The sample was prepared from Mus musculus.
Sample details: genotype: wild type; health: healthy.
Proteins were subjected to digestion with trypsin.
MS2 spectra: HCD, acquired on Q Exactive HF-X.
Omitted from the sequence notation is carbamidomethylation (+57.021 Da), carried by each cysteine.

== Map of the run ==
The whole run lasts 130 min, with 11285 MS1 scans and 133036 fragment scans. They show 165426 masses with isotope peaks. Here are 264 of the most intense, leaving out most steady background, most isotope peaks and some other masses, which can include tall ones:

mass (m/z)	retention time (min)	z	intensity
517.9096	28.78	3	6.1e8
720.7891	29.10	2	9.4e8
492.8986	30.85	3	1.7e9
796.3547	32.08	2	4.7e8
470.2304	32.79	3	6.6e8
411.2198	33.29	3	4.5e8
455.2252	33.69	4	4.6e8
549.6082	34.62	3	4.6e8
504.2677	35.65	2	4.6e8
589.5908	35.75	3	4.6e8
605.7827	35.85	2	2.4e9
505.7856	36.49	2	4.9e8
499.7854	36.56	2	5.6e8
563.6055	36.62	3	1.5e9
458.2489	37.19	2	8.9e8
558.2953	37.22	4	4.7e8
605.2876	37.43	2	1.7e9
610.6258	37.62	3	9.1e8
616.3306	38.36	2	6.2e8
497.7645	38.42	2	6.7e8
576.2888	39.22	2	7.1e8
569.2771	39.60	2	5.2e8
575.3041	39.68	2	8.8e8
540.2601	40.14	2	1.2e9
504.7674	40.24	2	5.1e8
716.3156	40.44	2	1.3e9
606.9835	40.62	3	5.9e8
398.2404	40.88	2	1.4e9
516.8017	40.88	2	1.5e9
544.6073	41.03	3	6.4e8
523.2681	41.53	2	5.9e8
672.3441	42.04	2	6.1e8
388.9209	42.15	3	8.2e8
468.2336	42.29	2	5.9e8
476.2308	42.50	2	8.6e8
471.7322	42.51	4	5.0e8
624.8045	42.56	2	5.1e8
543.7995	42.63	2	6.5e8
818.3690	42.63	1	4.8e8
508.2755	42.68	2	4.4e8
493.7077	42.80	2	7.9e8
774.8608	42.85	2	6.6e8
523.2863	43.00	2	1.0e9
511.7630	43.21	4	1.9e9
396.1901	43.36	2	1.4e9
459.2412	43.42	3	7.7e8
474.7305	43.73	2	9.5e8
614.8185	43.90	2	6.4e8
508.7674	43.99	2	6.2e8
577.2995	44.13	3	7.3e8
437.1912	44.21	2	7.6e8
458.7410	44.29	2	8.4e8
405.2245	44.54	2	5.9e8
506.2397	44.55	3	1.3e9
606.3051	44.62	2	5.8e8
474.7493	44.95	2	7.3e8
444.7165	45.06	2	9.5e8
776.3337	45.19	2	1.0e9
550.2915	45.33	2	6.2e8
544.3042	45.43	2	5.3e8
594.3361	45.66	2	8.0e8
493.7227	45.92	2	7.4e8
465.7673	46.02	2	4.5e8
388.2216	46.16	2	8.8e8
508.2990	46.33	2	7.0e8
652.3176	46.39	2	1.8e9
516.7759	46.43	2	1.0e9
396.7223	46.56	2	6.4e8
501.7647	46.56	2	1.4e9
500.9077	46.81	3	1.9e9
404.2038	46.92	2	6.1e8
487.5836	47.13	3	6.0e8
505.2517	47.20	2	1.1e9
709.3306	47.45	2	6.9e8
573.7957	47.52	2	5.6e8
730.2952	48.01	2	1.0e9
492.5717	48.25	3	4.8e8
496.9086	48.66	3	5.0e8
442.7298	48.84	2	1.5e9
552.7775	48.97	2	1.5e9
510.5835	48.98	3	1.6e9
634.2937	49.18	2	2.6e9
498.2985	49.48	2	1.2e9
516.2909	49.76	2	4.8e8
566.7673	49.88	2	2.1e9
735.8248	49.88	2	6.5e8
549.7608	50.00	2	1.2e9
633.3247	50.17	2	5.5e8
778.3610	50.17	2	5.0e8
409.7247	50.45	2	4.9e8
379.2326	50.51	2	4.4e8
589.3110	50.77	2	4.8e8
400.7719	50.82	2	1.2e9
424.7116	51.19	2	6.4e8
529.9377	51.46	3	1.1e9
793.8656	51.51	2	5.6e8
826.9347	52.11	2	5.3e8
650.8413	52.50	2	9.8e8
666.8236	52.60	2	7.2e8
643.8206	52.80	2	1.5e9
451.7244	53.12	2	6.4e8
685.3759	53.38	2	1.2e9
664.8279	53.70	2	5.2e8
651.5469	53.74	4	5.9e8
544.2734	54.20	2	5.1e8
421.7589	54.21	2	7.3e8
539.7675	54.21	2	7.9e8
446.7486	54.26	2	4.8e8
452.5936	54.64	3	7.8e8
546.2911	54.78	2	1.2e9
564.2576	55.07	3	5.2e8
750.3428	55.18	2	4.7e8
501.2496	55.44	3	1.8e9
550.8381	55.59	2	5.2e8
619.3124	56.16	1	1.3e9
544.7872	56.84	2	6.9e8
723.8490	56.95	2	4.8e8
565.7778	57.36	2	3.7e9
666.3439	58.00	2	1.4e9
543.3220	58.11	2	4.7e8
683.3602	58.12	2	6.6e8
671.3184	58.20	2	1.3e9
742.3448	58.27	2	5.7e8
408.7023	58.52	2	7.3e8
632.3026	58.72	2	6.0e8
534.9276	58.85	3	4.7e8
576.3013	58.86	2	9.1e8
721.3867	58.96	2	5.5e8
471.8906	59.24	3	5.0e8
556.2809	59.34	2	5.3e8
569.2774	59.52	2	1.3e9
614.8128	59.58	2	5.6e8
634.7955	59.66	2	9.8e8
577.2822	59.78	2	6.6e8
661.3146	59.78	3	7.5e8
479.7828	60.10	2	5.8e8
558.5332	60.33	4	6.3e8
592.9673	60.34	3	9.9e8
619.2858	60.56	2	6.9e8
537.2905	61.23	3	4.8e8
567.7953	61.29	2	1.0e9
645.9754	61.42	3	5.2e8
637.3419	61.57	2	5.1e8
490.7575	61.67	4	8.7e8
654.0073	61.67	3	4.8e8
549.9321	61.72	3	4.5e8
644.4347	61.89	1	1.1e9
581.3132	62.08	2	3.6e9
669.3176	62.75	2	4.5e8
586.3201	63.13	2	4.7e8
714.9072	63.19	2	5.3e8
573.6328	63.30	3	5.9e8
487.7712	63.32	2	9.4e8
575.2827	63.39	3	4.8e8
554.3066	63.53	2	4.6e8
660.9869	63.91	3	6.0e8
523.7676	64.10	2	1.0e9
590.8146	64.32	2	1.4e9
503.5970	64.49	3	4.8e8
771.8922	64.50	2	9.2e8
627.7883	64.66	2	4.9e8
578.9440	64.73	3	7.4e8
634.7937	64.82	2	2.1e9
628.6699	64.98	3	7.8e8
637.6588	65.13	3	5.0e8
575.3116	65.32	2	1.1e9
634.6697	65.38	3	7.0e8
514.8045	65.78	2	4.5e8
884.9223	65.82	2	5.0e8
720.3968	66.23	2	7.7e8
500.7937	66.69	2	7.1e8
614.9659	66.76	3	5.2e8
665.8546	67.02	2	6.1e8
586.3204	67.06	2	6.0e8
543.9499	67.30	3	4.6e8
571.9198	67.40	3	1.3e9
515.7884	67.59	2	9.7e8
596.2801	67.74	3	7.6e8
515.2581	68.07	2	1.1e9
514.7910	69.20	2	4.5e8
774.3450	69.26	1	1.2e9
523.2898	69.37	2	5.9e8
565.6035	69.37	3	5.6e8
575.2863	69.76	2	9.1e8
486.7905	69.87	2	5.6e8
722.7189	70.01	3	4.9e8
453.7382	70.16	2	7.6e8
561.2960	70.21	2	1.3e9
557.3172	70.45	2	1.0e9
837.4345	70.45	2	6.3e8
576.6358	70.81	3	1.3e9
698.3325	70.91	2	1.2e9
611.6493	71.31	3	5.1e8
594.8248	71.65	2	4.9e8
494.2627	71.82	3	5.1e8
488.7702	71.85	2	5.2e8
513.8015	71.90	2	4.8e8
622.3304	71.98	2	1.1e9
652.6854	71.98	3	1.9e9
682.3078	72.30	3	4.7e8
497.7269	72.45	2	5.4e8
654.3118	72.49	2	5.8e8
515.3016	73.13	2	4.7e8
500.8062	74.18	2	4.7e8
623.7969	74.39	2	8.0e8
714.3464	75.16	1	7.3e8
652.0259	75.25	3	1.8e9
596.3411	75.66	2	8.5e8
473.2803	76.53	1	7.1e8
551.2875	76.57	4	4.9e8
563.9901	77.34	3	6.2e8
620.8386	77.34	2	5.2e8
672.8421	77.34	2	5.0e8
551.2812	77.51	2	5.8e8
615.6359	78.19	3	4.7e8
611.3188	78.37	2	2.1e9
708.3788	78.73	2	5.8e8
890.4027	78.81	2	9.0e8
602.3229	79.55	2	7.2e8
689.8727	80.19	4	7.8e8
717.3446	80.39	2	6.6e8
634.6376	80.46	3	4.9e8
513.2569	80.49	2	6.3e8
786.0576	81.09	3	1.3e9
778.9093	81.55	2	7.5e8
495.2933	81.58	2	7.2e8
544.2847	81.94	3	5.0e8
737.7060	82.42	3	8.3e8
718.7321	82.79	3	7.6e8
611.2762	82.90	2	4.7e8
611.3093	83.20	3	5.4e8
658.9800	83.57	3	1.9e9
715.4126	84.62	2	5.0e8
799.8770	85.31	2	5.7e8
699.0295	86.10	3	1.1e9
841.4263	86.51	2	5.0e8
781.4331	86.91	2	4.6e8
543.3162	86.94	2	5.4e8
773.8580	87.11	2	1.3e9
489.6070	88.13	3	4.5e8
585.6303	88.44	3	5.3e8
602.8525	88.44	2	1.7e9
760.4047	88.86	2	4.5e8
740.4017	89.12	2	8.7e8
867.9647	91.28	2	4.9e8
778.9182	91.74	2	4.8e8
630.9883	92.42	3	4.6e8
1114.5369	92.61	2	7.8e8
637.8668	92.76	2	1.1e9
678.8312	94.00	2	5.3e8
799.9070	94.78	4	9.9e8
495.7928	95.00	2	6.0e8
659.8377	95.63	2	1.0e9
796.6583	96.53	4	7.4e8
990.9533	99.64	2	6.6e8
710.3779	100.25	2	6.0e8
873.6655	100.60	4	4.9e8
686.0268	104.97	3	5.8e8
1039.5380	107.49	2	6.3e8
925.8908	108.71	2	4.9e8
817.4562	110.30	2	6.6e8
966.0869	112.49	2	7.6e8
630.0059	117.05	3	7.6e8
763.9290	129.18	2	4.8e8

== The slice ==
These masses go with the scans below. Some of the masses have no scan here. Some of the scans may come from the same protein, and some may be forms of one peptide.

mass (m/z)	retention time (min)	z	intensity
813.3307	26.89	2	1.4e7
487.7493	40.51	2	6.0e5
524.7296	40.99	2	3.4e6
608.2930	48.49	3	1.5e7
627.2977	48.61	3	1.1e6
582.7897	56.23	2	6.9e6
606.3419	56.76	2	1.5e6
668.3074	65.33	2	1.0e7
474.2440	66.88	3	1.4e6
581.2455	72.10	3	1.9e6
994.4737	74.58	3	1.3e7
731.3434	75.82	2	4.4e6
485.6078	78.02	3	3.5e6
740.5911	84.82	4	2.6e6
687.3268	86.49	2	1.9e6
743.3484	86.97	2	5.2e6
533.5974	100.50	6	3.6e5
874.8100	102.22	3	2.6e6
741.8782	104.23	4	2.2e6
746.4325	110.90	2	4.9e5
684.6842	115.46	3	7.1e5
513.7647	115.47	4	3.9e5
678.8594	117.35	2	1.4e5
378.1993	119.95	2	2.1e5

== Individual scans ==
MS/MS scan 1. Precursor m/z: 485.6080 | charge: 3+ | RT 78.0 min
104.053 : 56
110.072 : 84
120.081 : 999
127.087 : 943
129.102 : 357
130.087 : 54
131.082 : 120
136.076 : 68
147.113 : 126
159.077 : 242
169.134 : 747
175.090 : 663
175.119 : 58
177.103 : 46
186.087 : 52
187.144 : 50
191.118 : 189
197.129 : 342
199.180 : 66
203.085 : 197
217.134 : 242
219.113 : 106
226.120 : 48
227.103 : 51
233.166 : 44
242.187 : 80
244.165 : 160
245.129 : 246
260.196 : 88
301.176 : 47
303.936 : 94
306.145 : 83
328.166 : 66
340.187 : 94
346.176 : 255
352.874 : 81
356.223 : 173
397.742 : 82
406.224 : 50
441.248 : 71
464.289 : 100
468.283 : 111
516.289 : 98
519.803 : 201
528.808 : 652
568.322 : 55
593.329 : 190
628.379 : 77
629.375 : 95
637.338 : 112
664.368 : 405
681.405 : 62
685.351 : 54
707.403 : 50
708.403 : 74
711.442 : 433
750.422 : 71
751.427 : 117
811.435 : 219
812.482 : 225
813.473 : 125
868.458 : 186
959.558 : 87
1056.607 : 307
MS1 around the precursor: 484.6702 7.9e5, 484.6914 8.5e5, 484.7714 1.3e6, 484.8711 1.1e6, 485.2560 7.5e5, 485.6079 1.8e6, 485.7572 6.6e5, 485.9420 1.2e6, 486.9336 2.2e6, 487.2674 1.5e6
What it could be:
- AMPVPFTPELKPK: 0.99
Source protein: High mobility group nucleosome-binding domain-containing protein 5 (Hmgn5, Q9JL35)
Peak annotations:
- immonium M, 104.05
- immonium F, 120.08
- y1-H2O, 129.10
- y1-NH3, 130.09
- y1, 147.11
- a2, 175.09
- b2, 203.09
- y2, 244.17
- PFT-H2O internal, 328.17
- PEL internal, 340.19
- PFT internal, 346.18
- y6(2+), 356.22
- y7-H2O(2+), 397.74
- PVPF internal, 441.25
- PELK internal, 468.28
- y9-H2O(2+), 519.80
- y9(2+), 528.81
- PFTPEL internal, 685.35
- y6, 711.44
- y7, 812.48
- y8, 959.56
- y9, 1056.61

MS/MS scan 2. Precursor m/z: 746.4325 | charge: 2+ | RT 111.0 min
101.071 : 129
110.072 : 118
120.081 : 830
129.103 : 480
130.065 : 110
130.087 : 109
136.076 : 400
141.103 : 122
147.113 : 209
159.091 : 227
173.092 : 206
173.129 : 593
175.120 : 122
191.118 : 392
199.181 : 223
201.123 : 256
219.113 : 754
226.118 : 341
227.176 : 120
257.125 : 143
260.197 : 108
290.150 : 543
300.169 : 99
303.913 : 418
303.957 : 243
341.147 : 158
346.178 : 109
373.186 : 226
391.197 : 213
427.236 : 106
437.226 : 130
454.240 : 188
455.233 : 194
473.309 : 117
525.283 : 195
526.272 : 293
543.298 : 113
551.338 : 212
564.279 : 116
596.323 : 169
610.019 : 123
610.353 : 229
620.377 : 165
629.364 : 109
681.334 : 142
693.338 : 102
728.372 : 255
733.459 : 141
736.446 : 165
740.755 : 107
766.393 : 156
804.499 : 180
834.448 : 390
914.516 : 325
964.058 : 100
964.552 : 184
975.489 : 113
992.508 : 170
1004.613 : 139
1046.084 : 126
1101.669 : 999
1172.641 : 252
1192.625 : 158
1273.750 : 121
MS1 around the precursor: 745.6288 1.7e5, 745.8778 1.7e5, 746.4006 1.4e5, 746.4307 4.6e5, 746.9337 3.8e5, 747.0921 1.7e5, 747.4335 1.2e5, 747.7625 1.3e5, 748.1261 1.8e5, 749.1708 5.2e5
What it could be:
- FAATPSLALFVNLK: 0.99
Source protein: Dedicator of cytokinesis protein 1 (Dock1, Q8BUR4)
Peak annotations:
- immonium F, 120.08
- y1-H2O, 129.10
- y1-NH3, 130.09
- y1, 147.11
- a2, 191.12
- b2, 219.11
- y2, 260.20
- b3, 290.15
- b4-H2O, 373.19
- b4, 391.20
- y4, 473.31
- y10(2+), 551.34
- y5, 620.38
- PSLALF internal, 629.36
- y6, 733.46
- y7, 804.50
- y9, 1004.61
- y10, 1101.67
- y12, 1273.75

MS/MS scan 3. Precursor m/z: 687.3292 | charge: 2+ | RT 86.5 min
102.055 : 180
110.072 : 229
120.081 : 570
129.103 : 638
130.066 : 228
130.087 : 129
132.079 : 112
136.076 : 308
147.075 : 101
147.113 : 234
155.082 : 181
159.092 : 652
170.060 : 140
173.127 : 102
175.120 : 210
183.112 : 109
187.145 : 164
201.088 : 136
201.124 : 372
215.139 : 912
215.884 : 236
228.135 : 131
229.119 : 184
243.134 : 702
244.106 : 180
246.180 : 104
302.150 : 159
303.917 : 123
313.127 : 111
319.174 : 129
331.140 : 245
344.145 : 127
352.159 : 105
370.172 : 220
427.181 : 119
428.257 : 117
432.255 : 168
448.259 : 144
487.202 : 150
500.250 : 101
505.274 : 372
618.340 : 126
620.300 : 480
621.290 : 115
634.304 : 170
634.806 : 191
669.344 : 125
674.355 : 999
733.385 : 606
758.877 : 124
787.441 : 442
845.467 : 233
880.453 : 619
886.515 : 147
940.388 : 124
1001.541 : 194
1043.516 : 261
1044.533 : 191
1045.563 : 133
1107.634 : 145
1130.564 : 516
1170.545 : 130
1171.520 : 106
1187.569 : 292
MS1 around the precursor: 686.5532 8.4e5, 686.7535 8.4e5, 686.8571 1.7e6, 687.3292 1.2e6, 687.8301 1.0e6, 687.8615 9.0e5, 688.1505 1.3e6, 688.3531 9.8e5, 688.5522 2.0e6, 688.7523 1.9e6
What it could be:
- WGSYFIDSVSGR: 0.99
Source protein: 5'-nucleotidase domain-containing protein 1 (Nt5dc1, Q8C5P5)
Peak annotations:
- immonium F, 120.08
- immonium Y, 136.08
- immonium W, 159.09
- y1, 175.12
- b2, 244.11
- y3-NH3, 302.15
- b3-H2O, 313.13
- y3, 319.17
- b3, 331.14
- y5, 505.27
- y6, 620.30
- y7, 733.39
- y8, 880.45
- y9, 1043.52
- y11-NH3, 1170.55
- y11, 1187.57
Probable second peptide in the scan: LEEDVLPEMGIK/2 at m/z 686.86, with y1 147.11, b2 243.13, y4 448.26, b4 487.20, y6 674.36, y7 787.44, y9 1001.54

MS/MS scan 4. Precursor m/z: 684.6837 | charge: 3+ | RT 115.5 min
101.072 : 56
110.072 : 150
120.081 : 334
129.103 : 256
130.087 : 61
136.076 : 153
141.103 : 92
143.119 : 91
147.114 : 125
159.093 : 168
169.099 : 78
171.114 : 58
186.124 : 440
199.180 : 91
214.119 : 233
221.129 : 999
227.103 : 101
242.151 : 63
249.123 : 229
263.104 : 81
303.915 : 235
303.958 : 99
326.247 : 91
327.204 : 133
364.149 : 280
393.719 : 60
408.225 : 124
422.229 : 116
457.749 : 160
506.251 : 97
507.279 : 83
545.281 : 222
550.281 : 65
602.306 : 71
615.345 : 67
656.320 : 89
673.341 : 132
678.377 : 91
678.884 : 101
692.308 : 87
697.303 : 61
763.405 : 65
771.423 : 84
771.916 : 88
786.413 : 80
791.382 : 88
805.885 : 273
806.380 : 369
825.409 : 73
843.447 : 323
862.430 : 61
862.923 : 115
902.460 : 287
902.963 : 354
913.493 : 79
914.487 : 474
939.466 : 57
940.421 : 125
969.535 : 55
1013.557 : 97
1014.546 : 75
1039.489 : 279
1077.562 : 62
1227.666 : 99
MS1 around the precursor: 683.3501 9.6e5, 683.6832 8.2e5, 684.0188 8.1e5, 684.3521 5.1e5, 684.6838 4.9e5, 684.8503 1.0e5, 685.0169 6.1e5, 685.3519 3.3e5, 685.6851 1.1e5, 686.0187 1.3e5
What it could be:
- TFDFWKDVVAGIQHNFK: 0.99
Source protein: 5'-nucleotidase domain-containing protein 1 (Nt5dc1, Q8C5P5)
Peak annotations:
- immonium Q, 101.07
- immonium H, 110.07
- immonium F, 120.08
- y1-H2O, 129.10
- y1-NH3, 130.09
- VA-CO internal, 143.12
- y1, 147.11
- immonium W, 159.09
- VA internal, 171.11
- a2, 221.13
- IQ internal, 242.15
- b2, 249.12
- FD internal, 263.10
- VVAG internal, 327.20
- b3, 364.15
- y6(2+), 393.72
- y3, 408.23
- y7(2+), 422.23
- y8(2+), 457.75
- y9(2+), 507.28
- y4, 545.28
- y5-NH3, 656.32
- y5, 673.34
- y12(2+), 678.38
- y12(2+) iso1, 678.88
- b5, 697.30
- y13(2+), 771.42
- y6, 786.41
- b6, 825.41
- y7, 843.45
- y15(2+), 902.46
- y15(2+) iso1, 902.96
- y8, 914.49
- b7, 940.42
- y9, 1013.56
- b8, 1039.49
- y11, 1227.67

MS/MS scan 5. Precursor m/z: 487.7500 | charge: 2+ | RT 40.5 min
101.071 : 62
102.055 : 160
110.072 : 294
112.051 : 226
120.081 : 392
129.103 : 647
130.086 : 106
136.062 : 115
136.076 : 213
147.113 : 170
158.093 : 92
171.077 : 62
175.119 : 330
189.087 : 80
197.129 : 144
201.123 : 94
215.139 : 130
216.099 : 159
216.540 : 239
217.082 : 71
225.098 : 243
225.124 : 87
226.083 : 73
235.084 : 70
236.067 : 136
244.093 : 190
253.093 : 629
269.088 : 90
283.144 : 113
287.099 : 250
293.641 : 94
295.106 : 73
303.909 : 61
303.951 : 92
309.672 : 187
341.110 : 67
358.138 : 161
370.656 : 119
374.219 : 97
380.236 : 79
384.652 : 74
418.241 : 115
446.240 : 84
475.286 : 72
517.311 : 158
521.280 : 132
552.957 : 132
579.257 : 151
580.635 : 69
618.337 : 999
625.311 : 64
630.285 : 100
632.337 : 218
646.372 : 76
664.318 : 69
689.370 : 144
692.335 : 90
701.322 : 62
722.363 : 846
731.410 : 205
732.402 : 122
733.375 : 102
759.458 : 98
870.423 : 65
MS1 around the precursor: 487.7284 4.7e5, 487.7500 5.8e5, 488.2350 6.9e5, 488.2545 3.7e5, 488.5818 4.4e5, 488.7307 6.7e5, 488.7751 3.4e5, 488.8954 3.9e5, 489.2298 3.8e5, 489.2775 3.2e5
What it could be:
- NEVDVGSVR: 0.90
Source protein: Sodium/hydrogen exchanger 2 (Slc9a2, Q3ZAS0)
Peak annotations:
- immonium E, 102.06
- y1-NH3, 158.09
- y1, 175.12
- a2, 216.10
- b2-H2O, 226.08
- b2, 244.09
- y4, 418.24
- y5, 517.31
- y6, 632.34
- y7, 731.41

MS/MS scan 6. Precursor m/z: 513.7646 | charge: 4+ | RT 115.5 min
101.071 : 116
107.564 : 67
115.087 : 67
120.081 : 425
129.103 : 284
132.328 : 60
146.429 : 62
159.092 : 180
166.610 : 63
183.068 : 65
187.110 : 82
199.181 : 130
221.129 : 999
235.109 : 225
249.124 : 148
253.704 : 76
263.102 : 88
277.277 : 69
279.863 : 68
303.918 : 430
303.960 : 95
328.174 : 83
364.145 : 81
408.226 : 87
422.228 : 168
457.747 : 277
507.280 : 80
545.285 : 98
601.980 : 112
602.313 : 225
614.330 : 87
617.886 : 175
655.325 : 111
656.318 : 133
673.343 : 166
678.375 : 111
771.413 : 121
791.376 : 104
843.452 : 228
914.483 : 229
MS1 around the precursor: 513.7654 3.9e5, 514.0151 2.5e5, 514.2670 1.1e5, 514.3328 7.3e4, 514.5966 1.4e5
The same neutral mass as scan 4, at another charge and at about the same time. Recurring here: that scan's y5, y7, y7(2+), y8, y8(2+), y9(2+), y12(2+) and y13(2+).
What it could be:
- TFDFWKDVVAGIQHNFK: 0.99
Source protein: 5'-nucleotidase domain-containing protein 1 (Nt5dc1, Q8C5P5)
Peak annotations:
- immonium Q, 101.07
- immonium F, 120.08
- y1-H2O, 129.10
- immonium W, 159.09
- a2, 221.13
- FD-CO internal, 235.11
- b2, 249.12
- FD internal, 263.10
- y3, 408.23
- y7(2+), 422.23
- y8(2+), 457.75
- y9(2+), 507.28
- y4, 545.29
- y15(3+), 601.98
- y15(3+) iso1, 602.31
- y11(2+), 614.33
- y5-NH3, 656.32
- y5, 673.34
- y12(2+), 678.38
- y13(2+), 771.41
- y7, 843.45
- y8, 914.48

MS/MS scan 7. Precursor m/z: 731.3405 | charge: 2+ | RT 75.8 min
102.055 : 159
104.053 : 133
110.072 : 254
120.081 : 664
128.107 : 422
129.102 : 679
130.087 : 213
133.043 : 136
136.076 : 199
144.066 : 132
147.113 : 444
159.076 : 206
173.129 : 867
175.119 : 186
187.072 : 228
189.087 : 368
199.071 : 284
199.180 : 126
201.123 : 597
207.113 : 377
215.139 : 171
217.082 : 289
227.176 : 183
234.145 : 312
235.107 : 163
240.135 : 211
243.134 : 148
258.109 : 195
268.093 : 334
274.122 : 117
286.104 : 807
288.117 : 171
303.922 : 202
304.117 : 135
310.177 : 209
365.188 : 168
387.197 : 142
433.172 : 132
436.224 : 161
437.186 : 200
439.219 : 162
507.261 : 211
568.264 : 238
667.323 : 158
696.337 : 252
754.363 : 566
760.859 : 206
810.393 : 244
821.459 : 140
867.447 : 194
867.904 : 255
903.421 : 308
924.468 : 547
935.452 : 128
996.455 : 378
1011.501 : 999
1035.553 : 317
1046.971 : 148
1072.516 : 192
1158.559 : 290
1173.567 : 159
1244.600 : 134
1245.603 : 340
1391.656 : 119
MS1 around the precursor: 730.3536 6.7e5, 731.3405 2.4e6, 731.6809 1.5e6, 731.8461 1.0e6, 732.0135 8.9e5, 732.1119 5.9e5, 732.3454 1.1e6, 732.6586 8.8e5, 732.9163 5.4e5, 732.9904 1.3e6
What it could be:
- DTSFSGLSVEEYK: 0.99
Source protein: Ubiquinol-cytochrome c reductase complex assembly factor 2 (Uqcc2, Q9CQY6)
Peak annotations:
- immonium E, 102.06
- immonium F, 120.08
- y1-H2O, 129.10
- y1-NH3, 130.09
- immonium Y, 136.08
- y1, 147.11
- LS-CO internal, 173.13
- a2, 189.09
- b2-H2O, 199.07
- LS internal, 201.12
- SF-CO internal, 207.11
- b2, 217.08
- SF internal, 235.11
- b3-H2O, 286.10
- b3, 304.12
- y2, 310.18
- b4-H2O, 433.17
- y3, 439.22
- y4, 568.26
- y6, 754.36
- y7, 867.45
- y8, 924.47
- y9, 1011.50
- y11, 1245.60

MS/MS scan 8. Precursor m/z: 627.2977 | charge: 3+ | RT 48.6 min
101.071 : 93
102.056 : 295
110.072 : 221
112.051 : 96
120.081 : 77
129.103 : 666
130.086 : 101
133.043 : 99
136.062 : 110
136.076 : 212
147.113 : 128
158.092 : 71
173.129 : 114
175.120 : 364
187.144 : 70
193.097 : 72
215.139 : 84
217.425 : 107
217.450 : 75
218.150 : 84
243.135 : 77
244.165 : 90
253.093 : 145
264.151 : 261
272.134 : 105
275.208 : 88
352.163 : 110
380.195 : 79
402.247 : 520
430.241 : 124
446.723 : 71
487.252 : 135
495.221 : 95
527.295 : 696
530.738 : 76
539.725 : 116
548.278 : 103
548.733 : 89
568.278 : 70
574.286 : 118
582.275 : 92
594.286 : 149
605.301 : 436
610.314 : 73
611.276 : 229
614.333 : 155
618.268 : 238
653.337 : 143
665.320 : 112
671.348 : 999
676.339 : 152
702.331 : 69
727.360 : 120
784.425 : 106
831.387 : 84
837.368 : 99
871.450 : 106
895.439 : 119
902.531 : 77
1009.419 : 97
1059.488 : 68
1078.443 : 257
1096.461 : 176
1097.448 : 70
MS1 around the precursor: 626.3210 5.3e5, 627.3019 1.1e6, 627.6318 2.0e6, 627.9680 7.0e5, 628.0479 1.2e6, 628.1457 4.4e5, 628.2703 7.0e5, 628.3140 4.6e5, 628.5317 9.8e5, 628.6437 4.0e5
What it could be:
- EIHDVAGDGDSLGSPGPTR: 0.99
Source protein: Centrosomal protein of 170 kDa protein B (Cep170b, Q80U49)
Peak annotations:
- a1, 102.06
- immonium H, 110.07
- y1-NH3, 158.09
- y1, 175.12
- a2, 215.14
- b2, 243.14
- HD internal, 253.09
- y5(2+), 264.15
- HDV internal, 352.16
- b3, 380.20
- y4, 430.24
- b4, 495.22
- y5, 527.30
- b11-H2O(2+), 539.73
- b11(2+), 548.73
- b5, 594.29
- y6, 614.33
- y7-H2O, 653.34
- b6, 665.32
- y7, 671.35
- y8, 784.43
- b8, 837.37
- y9, 871.45
- b10, 1009.42
- b11-H2O, 1078.44
- b11, 1096.46

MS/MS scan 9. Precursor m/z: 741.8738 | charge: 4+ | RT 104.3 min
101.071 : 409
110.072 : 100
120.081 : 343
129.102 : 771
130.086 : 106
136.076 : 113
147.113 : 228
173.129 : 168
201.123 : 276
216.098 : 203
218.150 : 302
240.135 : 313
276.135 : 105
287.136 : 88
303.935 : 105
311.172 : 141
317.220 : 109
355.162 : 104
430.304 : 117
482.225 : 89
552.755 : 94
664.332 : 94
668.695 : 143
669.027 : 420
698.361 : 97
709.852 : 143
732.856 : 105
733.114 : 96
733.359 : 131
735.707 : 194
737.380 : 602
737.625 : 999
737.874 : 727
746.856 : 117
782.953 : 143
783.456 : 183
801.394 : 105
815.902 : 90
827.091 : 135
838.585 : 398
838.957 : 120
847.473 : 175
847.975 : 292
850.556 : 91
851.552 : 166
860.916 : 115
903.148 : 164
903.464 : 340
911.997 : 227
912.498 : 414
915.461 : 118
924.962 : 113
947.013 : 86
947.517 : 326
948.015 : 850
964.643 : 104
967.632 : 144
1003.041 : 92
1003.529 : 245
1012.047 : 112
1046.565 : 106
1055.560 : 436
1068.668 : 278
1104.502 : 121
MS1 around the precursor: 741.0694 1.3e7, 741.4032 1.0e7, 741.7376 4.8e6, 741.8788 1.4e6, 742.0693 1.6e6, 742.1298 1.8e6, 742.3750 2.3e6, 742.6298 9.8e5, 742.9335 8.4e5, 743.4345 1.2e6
What it could be:
- EKDLTEVSTLKDLFGLASSEHDLSMAK: 0.90
Source protein: DCC-interacting protein 13-beta (Appl2, Q8K3G9)
Peak annotations:
- immonium H, 110.07
- immonium F, 120.08
- y1-H2O, 129.10
- y1-NH3, 130.09
- y1, 147.11
- y2-NH3, 201.12
- y2, 218.15
- b2-H2O, 240.14
- b3-H2O, 355.16
- y10(2+), 552.76
- y6, 664.33
- precursor-H2O(4+), 737.38
- precursor-NH3(4+), 737.63
- precursor-NH3(4+) iso1, 737.87
- y14(2+), 746.86
- y7, 801.39
- y23(3+), 827.09
- y16(2+), 860.92
- y17(2+), 924.96
- y10, 1104.50

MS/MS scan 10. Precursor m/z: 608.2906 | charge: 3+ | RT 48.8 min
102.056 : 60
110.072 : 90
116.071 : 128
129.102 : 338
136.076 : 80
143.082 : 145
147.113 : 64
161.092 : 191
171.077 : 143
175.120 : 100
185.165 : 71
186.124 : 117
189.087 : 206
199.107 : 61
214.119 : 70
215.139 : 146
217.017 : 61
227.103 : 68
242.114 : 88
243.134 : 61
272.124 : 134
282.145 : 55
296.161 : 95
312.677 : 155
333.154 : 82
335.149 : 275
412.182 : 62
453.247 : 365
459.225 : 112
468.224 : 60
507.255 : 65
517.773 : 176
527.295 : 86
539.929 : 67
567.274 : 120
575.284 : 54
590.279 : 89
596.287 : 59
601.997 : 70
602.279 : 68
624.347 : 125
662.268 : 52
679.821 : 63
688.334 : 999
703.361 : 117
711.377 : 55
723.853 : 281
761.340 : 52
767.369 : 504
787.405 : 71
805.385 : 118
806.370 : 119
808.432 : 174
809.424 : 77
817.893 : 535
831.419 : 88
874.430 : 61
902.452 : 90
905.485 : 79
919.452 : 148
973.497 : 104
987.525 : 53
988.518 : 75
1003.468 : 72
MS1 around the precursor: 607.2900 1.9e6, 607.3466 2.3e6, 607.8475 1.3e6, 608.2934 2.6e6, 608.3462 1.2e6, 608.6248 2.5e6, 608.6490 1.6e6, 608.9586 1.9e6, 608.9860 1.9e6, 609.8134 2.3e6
What it could be:
- STTSAPEDEISNRYPR: 0.99
Source protein: PRKC apoptosis WT1 regulator protein (Pawr, Q925B0)
Peak annotations:
- immonium E, 102.06
- immonium Y, 136.08
- a2, 161.09
- b2-H2O, 171.08
- y1, 175.12
- b2, 189.09
- PE-CO internal, 199.11
- EI-CO internal, 215.14
- PE internal, 227.10
- EI internal, 243.13
- b3-H2O, 272.12
- y7(2+), 453.25
- y8(2+), 517.77
- y9(2+), 575.28
- y11-NH3(2+), 679.82
- y11(2+), 688.33
- y12(2+), 723.85
- y13(2+), 767.37
- y14(2+), 817.89
Probable second peptide in the scan: KYQEQELPPSPPSAPR/3 at m/z 608.65, with y5 527.30, y6 624.35, y7 711.38, b6 806.37, y8 808.43, y9 905.49, b7 919.45

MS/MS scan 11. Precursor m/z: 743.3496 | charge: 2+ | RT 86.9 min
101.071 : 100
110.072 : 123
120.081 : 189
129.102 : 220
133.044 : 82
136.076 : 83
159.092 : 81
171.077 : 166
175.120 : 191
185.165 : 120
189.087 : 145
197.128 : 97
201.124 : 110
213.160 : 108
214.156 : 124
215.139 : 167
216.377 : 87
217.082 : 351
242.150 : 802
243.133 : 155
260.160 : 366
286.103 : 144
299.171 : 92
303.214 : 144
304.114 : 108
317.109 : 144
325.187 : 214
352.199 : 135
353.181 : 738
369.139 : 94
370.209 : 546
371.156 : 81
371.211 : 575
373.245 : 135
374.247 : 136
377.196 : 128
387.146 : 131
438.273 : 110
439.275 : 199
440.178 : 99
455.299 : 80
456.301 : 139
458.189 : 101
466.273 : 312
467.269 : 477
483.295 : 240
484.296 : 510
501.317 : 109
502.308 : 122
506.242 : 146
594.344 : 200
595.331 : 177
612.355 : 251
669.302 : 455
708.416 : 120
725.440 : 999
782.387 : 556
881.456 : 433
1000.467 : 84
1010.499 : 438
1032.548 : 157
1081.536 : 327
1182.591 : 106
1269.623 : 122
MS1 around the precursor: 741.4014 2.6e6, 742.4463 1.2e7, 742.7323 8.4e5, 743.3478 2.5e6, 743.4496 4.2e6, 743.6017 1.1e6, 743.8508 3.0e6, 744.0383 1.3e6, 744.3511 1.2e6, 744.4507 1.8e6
What it could be:
- TDSTAEVIYEAMR: 0.99
Source protein: DCC-interacting protein 13-beta (Appl2, Q8K3G9)
Peak annotations:
- immonium Y, 136.08
- y1, 175.12
- a2, 189.09
- b2, 217.08
- b3-H2O, 286.10
- b3, 304.11
- y3, 377.20
- b5-H2O, 458.19
- y4, 506.24
- y5, 669.30
- y6, 782.39
- y7, 881.46
- y8, 1010.50
- y9, 1081.54
- y10, 1182.59
- y11, 1269.62

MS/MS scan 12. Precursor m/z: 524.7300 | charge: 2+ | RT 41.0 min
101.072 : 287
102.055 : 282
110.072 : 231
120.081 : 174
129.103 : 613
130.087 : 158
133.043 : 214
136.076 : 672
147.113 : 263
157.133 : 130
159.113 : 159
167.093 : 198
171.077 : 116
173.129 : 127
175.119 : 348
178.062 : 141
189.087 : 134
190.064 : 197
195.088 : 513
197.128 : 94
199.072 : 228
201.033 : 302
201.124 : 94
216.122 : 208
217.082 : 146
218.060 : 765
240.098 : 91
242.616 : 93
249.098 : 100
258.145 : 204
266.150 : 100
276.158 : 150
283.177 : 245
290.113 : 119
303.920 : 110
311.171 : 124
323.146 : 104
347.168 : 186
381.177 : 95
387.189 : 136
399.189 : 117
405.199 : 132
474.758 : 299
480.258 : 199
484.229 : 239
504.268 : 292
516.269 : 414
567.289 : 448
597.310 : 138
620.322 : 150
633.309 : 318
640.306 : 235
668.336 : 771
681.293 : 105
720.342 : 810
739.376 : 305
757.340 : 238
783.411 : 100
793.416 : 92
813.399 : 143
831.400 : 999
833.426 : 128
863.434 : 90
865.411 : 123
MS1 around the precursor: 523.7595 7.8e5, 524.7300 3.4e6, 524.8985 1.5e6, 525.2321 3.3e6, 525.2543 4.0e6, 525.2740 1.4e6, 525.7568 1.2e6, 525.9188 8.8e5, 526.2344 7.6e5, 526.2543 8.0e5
What it could be:
- GCYTSGTFR: 0.99
Source protein: DNA replication licensing factor MCM3 (Mcm3, P25206)
Peak annotations:
- immonium F, 120.08
- immonium C(cam), 133.04
- immonium Y, 136.08
- y1, 175.12
- a2, 190.06
- b2, 218.06
- y4, 480.26
- y5, 567.29
- y6, 668.34
- y7, 831.40
Probable second peptide in the scan: ESLSEVEEK/2 at m/z 525.25, with y1 147.11, b2 217.08, y2 276.16, y3 405.20, y4 504.27, y5 633.31, y6 720.34, y7 833.43

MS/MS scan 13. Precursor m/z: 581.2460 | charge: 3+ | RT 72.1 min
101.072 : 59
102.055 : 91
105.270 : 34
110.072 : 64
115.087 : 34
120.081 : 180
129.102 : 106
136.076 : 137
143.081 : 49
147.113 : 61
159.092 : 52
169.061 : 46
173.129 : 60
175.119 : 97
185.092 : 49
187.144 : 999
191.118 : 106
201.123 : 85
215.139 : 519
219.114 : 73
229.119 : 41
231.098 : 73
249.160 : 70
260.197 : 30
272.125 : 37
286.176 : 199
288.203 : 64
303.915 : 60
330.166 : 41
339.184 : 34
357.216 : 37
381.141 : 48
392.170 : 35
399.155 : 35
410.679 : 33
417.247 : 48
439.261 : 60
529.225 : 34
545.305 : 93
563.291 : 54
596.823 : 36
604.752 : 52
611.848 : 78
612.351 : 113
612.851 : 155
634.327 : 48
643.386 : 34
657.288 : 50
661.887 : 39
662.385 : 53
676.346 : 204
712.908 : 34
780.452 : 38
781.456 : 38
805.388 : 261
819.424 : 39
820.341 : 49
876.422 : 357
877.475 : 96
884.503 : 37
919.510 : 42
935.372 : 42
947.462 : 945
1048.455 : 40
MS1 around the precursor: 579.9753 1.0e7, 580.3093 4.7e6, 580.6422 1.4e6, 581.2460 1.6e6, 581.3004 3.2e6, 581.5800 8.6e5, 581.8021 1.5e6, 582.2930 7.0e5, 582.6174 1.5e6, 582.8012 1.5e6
What it could be:
- FAEWCLDYGAHGCR: 0.99
Source protein: LanC-like protein 2 (Lancl2, Q9JJK2)
Peak annotations:
- immonium E, 102.06
- immonium H, 110.07
- immonium F, 120.08
- immonium Y, 136.08
- immonium W, 159.09
- y1, 175.12
- a2, 191.12
- b2, 219.11
- y3, 392.17
- y7(2+), 410.68
- y4, 529.23
- y10(2+), 604.75
- y6, 657.29
- y7, 820.34
- y8, 935.37
- y9, 1048.46
Probable second peptide in the scan: TLAAEMQELR/2 at m/z 581.30, with b2 215.14, b3 286.18, y2 288.20, y3 417.25, y4 545.31, y5 676.35, y6 805.39, y7 876.42, y8 947.46

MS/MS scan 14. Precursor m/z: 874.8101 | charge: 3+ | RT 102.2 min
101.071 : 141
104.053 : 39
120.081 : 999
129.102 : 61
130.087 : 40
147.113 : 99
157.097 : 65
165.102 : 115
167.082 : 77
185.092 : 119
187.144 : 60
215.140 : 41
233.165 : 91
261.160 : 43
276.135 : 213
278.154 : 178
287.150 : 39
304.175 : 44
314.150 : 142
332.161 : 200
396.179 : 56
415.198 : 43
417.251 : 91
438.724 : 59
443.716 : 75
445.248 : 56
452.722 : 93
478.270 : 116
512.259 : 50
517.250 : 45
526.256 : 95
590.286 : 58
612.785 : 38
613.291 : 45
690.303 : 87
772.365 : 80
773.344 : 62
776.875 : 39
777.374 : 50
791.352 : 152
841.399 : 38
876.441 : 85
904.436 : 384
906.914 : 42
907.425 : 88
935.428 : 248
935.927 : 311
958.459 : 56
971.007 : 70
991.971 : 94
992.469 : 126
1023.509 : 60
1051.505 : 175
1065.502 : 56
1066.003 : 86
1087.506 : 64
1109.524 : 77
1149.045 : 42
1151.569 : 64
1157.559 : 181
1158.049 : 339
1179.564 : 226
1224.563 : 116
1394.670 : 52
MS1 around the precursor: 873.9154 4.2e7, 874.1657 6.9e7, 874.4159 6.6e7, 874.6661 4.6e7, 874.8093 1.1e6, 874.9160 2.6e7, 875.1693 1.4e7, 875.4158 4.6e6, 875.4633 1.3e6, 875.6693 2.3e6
What it could be: no confident match

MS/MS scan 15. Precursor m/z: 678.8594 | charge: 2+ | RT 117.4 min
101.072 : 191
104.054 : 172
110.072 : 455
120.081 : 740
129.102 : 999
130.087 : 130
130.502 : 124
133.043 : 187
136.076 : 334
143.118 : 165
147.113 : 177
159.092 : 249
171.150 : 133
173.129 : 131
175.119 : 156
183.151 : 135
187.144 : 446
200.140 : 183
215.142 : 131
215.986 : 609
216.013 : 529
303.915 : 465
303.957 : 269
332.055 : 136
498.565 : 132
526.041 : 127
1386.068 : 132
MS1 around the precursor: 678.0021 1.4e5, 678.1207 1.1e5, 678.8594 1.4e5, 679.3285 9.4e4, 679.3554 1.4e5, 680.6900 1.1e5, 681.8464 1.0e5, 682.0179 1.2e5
What it could be: no reliable match

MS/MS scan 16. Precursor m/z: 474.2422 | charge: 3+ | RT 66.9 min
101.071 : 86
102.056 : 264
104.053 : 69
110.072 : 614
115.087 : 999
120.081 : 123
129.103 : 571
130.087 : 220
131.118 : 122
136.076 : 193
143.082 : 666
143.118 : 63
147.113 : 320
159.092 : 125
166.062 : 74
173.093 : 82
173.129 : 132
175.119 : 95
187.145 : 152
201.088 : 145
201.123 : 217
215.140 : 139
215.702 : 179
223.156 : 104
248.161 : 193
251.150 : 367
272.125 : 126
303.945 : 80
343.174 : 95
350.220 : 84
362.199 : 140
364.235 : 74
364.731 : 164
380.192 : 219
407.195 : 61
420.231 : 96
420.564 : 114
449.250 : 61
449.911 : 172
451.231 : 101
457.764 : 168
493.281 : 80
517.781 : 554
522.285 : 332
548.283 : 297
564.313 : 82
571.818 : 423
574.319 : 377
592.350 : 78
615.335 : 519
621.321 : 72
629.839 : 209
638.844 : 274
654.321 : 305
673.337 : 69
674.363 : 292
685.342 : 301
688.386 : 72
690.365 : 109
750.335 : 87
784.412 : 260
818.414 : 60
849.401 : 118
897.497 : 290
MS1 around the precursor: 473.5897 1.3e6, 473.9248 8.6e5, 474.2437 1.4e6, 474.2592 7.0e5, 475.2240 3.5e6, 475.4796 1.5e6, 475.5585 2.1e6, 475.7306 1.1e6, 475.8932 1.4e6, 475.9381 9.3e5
What it could be:
- LCGLKVEVDMEK: 0.90
Source protein: SWI/SNF-related matrix-associated actin-dependent regulator of chromatin subfamily E member 1 (Smarce1, O54941)
Peak annotations:
- immonium E, 102.06
- immonium M, 104.05
- y1-H2O, 129.10
- y1-NH3, 130.09
- y1, 147.11
- y3, 407.20
- y11(2+), 654.32
- y6, 750.34
- y7, 849.40

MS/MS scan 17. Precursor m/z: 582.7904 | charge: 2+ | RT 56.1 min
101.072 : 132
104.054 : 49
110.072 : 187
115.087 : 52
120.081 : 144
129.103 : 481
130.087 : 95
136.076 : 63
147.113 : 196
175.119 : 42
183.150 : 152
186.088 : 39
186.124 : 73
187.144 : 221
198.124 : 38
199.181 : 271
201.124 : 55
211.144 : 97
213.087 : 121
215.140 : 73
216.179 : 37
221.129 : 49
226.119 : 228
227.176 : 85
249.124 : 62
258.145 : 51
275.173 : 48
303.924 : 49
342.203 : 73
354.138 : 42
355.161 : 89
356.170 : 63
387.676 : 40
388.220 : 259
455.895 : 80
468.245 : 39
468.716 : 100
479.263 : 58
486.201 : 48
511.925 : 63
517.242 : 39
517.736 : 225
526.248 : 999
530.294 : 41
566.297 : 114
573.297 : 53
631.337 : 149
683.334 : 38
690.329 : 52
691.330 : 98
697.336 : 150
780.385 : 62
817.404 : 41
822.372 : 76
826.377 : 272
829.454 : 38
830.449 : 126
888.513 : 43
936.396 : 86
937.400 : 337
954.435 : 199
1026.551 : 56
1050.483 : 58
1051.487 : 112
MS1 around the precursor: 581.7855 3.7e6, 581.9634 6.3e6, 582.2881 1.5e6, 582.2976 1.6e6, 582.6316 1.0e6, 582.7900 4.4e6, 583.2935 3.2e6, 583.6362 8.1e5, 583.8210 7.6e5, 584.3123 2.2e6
What it could be:
- LPQEMSGFQK: 0.99
Source protein: Complement component receptor 1-like protein (Cr1l, Q64735)
Peak annotations:
- immonium Q, 101.07
- immonium M, 104.05
- immonium F, 120.08
- y1-H2O, 129.10
- y1-NH3, 130.09
- y1, 147.11
- a2, 183.15
- PQ-CO internal, 198.12
- b2, 211.14
- PQ internal, 226.12
- y2-NH3, 258.15
- y2, 275.17
- PQE internal, 355.16
- b4, 468.25
- y8-H2O(2+), 468.72
- y4, 479.26
- PQEM internal, 486.20
- y9-H2O(2+), 517.24
- y9-NH3(2+), 517.74
- y9(2+), 526.25
- y5, 566.30
- y6, 697.34
- y7, 826.38
- y8, 954.44
- y9, 1051.49
Probable second peptide in the scan: ILDMCAAPGSK/2 at m/z 581.79, with b2 227.18, b3 342.20, y4 388.22, y6 530.29, y7 690.33, y9 936.40

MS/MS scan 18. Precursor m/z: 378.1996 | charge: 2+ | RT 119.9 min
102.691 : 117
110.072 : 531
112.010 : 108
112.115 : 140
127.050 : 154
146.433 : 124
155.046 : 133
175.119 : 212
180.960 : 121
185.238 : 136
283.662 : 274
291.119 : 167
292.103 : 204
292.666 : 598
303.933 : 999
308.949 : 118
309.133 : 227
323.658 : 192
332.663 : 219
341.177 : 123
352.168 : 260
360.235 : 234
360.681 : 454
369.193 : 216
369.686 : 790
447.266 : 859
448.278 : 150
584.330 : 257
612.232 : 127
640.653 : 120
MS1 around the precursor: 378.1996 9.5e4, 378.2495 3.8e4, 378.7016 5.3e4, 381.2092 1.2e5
What it could be:
- GNHSGKR: 0.90
Source protein: Myelin basic protein (Mbp, P04370)
Peak annotations:
- immonium H, 110.07
- b2-NH3, 155.05
- y1, 175.12
- y5-H2O(2+), 283.66
- b3-H2O, 291.12
- b3-NH3, 292.10
- y5(2+), 292.67
- b3, 309.13
- y6-NH3(2+), 341.18
- y3, 360.24
- precursor-H2O(2+), 369.19
- precursor-NH3(2+), 369.69
- y4, 447.27
- y5, 584.33

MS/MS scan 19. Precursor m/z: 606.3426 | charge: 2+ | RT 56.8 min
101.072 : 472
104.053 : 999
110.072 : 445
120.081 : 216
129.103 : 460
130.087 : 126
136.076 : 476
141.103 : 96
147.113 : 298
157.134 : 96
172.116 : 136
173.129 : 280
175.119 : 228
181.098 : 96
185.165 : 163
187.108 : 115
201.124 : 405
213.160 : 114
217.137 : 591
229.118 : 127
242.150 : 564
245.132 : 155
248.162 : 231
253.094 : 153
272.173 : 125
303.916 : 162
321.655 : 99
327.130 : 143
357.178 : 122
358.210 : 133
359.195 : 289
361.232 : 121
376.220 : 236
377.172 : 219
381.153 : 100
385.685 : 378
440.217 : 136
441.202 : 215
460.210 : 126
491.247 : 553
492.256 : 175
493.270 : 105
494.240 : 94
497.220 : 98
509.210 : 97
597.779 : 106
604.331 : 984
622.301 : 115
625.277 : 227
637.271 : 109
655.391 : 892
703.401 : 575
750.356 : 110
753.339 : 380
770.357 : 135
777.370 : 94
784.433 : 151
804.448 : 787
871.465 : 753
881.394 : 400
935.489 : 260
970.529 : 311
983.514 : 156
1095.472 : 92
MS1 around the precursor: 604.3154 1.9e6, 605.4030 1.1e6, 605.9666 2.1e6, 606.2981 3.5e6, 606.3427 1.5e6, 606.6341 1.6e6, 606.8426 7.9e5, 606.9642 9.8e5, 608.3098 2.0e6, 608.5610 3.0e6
What it could be:
- GAIVSEPAIQAR: 0.90
Source protein: Kinesin-like protein KIF13A (Kif13a, Q9EQW7)
Peak annotations:
- a2, 101.07
- y1, 175.12
- b3, 242.15
- y6, 655.39
- y7, 784.43
- y8, 871.47
- y9, 970.53

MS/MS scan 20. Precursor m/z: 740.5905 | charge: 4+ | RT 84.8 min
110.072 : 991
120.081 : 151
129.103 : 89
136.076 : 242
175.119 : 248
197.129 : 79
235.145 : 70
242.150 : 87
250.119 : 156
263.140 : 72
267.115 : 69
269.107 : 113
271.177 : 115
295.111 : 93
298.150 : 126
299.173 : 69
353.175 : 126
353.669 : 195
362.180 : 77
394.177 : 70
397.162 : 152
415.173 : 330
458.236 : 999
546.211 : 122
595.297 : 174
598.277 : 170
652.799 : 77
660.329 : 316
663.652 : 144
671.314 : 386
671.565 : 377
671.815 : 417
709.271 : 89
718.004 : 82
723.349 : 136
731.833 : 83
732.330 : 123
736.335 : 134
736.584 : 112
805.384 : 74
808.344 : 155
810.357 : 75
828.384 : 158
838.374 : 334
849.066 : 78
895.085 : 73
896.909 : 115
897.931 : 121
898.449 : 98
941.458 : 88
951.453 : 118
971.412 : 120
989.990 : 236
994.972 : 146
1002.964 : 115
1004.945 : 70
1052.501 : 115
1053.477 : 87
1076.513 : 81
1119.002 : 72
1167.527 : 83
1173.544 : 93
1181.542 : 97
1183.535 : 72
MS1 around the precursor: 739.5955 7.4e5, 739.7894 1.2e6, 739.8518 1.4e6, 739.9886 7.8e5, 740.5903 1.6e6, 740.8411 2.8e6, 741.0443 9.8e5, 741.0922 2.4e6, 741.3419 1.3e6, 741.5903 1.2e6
What it could be:
- NYHMYVYPVHWQFNELDQHPADR: 0.99
Source protein: SPARC-like protein 1 (Sparcl1, P70663)
Peak annotations:
- immonium H, 110.07
- immonium F, 120.08
- immonium Y, 136.08
- y1, 175.12
- PV internal, 197.13
- YV-CO internal, 235.15
- a2, 250.12
- YV internal, 263.14
- MY-CO internal, 267.12
- HM internal, 269.11
- MY internal, 295.11
- y5(2+), 298.15
- y6-H2O(2+), 353.18
- y6-NH3(2+), 353.67
- y6(2+), 362.18
- MYV internal, 394.18
- b3-H2O, 397.16
- b3, 415.17
- y4, 458.24
- b4, 546.21
- y5, 595.30
- y14(3+), 598.28
- b10(2+), 652.80
- y16(3+), 663.65
- y11(2+), 671.31
- y11(2+) iso1, 671.82
- b5, 709.27
- y17(3+), 718.00
- y6, 723.35
- precursor-NH3(4+), 736.34
- precursor-NH3(4+) iso1, 736.58
- y19(3+), 805.38
- b6, 808.34
- y13(2+), 828.38
- y7, 838.37
- y20(3+), 849.07
- y14(2+), 896.91
- y8, 951.45
- b7, 971.41
- y16(2+), 994.97
- b15(2+), 1004.95
- y17(2+), 1076.51
- b17(2+), 1119.00
- b9, 1167.53

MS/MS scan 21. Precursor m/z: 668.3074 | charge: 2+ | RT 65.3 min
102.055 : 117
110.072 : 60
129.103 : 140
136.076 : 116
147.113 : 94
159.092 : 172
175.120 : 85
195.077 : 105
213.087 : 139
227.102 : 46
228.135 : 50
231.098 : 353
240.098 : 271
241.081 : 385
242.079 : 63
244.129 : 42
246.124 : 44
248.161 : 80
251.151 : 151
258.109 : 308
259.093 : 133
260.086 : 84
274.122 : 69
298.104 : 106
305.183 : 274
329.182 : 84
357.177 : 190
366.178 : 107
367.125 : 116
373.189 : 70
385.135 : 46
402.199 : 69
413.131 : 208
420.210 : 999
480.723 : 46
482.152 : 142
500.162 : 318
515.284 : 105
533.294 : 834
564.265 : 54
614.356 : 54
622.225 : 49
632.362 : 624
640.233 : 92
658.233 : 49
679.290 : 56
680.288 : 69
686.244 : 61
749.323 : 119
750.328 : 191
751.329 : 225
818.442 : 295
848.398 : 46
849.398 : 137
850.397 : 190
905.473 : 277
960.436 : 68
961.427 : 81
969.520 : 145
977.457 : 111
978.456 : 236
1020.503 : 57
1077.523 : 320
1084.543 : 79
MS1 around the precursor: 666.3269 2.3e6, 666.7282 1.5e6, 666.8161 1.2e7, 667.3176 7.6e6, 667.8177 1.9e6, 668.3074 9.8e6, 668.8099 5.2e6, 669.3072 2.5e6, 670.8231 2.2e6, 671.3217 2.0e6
What it could be: unidentified

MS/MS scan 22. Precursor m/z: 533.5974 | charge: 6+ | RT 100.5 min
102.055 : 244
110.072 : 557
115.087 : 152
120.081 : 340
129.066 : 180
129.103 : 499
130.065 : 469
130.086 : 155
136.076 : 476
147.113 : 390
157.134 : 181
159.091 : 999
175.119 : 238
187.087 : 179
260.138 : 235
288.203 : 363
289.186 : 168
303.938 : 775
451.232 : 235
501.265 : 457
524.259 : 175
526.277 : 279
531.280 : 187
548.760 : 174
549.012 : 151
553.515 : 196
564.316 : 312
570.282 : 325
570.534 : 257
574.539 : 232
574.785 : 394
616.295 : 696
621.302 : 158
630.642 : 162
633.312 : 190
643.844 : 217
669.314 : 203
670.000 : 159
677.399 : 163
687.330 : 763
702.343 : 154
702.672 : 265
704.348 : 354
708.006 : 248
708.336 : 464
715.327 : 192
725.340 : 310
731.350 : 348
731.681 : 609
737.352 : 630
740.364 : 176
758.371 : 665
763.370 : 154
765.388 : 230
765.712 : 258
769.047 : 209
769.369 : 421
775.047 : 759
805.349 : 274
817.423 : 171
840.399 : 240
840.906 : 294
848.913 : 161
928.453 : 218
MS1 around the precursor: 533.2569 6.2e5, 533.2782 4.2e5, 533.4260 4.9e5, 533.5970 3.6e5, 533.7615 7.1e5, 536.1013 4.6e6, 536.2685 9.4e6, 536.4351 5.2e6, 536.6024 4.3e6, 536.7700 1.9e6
What it could be: unidentified

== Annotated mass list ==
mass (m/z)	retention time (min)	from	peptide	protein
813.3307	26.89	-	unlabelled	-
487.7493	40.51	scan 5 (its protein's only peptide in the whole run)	NEVDVGSVR	Slc9a2 (rests on one peptide)
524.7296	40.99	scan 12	GCYTSGTFR	Mcm3
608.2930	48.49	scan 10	STTSAPEDEISNRYPR	Pawr
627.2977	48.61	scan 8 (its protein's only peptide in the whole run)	EIHDVAGDGDSLGSPGPTR	Cep170b (rests on one peptide)
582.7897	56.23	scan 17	LPQEMSGFQK	Cr1l
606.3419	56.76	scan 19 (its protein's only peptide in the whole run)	GAIVSEPAIQAR	Kif13a (rests on one peptide)
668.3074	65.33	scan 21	unlabelled	-
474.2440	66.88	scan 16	LCGLKVEVDMEK	Smarce1
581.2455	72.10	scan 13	FAEWCLDYGAHGCR	Lancl2
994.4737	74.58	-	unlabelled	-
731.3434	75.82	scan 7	DTSFSGLSVEEYK	Uqcc2
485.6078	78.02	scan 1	AMPVPFTPELKPK	Hmgn5
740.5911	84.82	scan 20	NYHMYVYPVHWQFNELDQHPADR	Sparcl1
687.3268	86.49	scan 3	WGSYFIDSVSGR	Nt5dc1
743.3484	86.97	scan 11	TDSTAEVIYEAMR	Appl2
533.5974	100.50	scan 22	unlabelled	-
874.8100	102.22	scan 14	unlabelled	-
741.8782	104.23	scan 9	EKDLTEVSTLKDLFGLASSEHDLSMAK	Appl2
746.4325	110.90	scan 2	FAATPSLALFVNLK	Dock1
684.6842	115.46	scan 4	TFDFWKDVVAGIQHNFK	Nt5dc1
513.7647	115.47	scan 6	TFDFWKDVVAGIQHNFK	Nt5dc1
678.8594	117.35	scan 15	unlabelled	-
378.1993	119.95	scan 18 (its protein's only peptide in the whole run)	GNHSGKR	Mbp (rests on one peptide)

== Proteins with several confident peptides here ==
- Scans 3, 4 and 6: 2 peptides of 5'-nucleotidase domain-containing protein 1 (Nt5dc1, Q8C5P5). These scans cover residues 165-181 and 382-393 of its 467 residues.
- Scans 9 and 11: 2 peptides of DCC-interacting protein 13-beta (Appl2, Q8K3G9). These scans cover residues 120-146 and 504-516 of its 662 residues.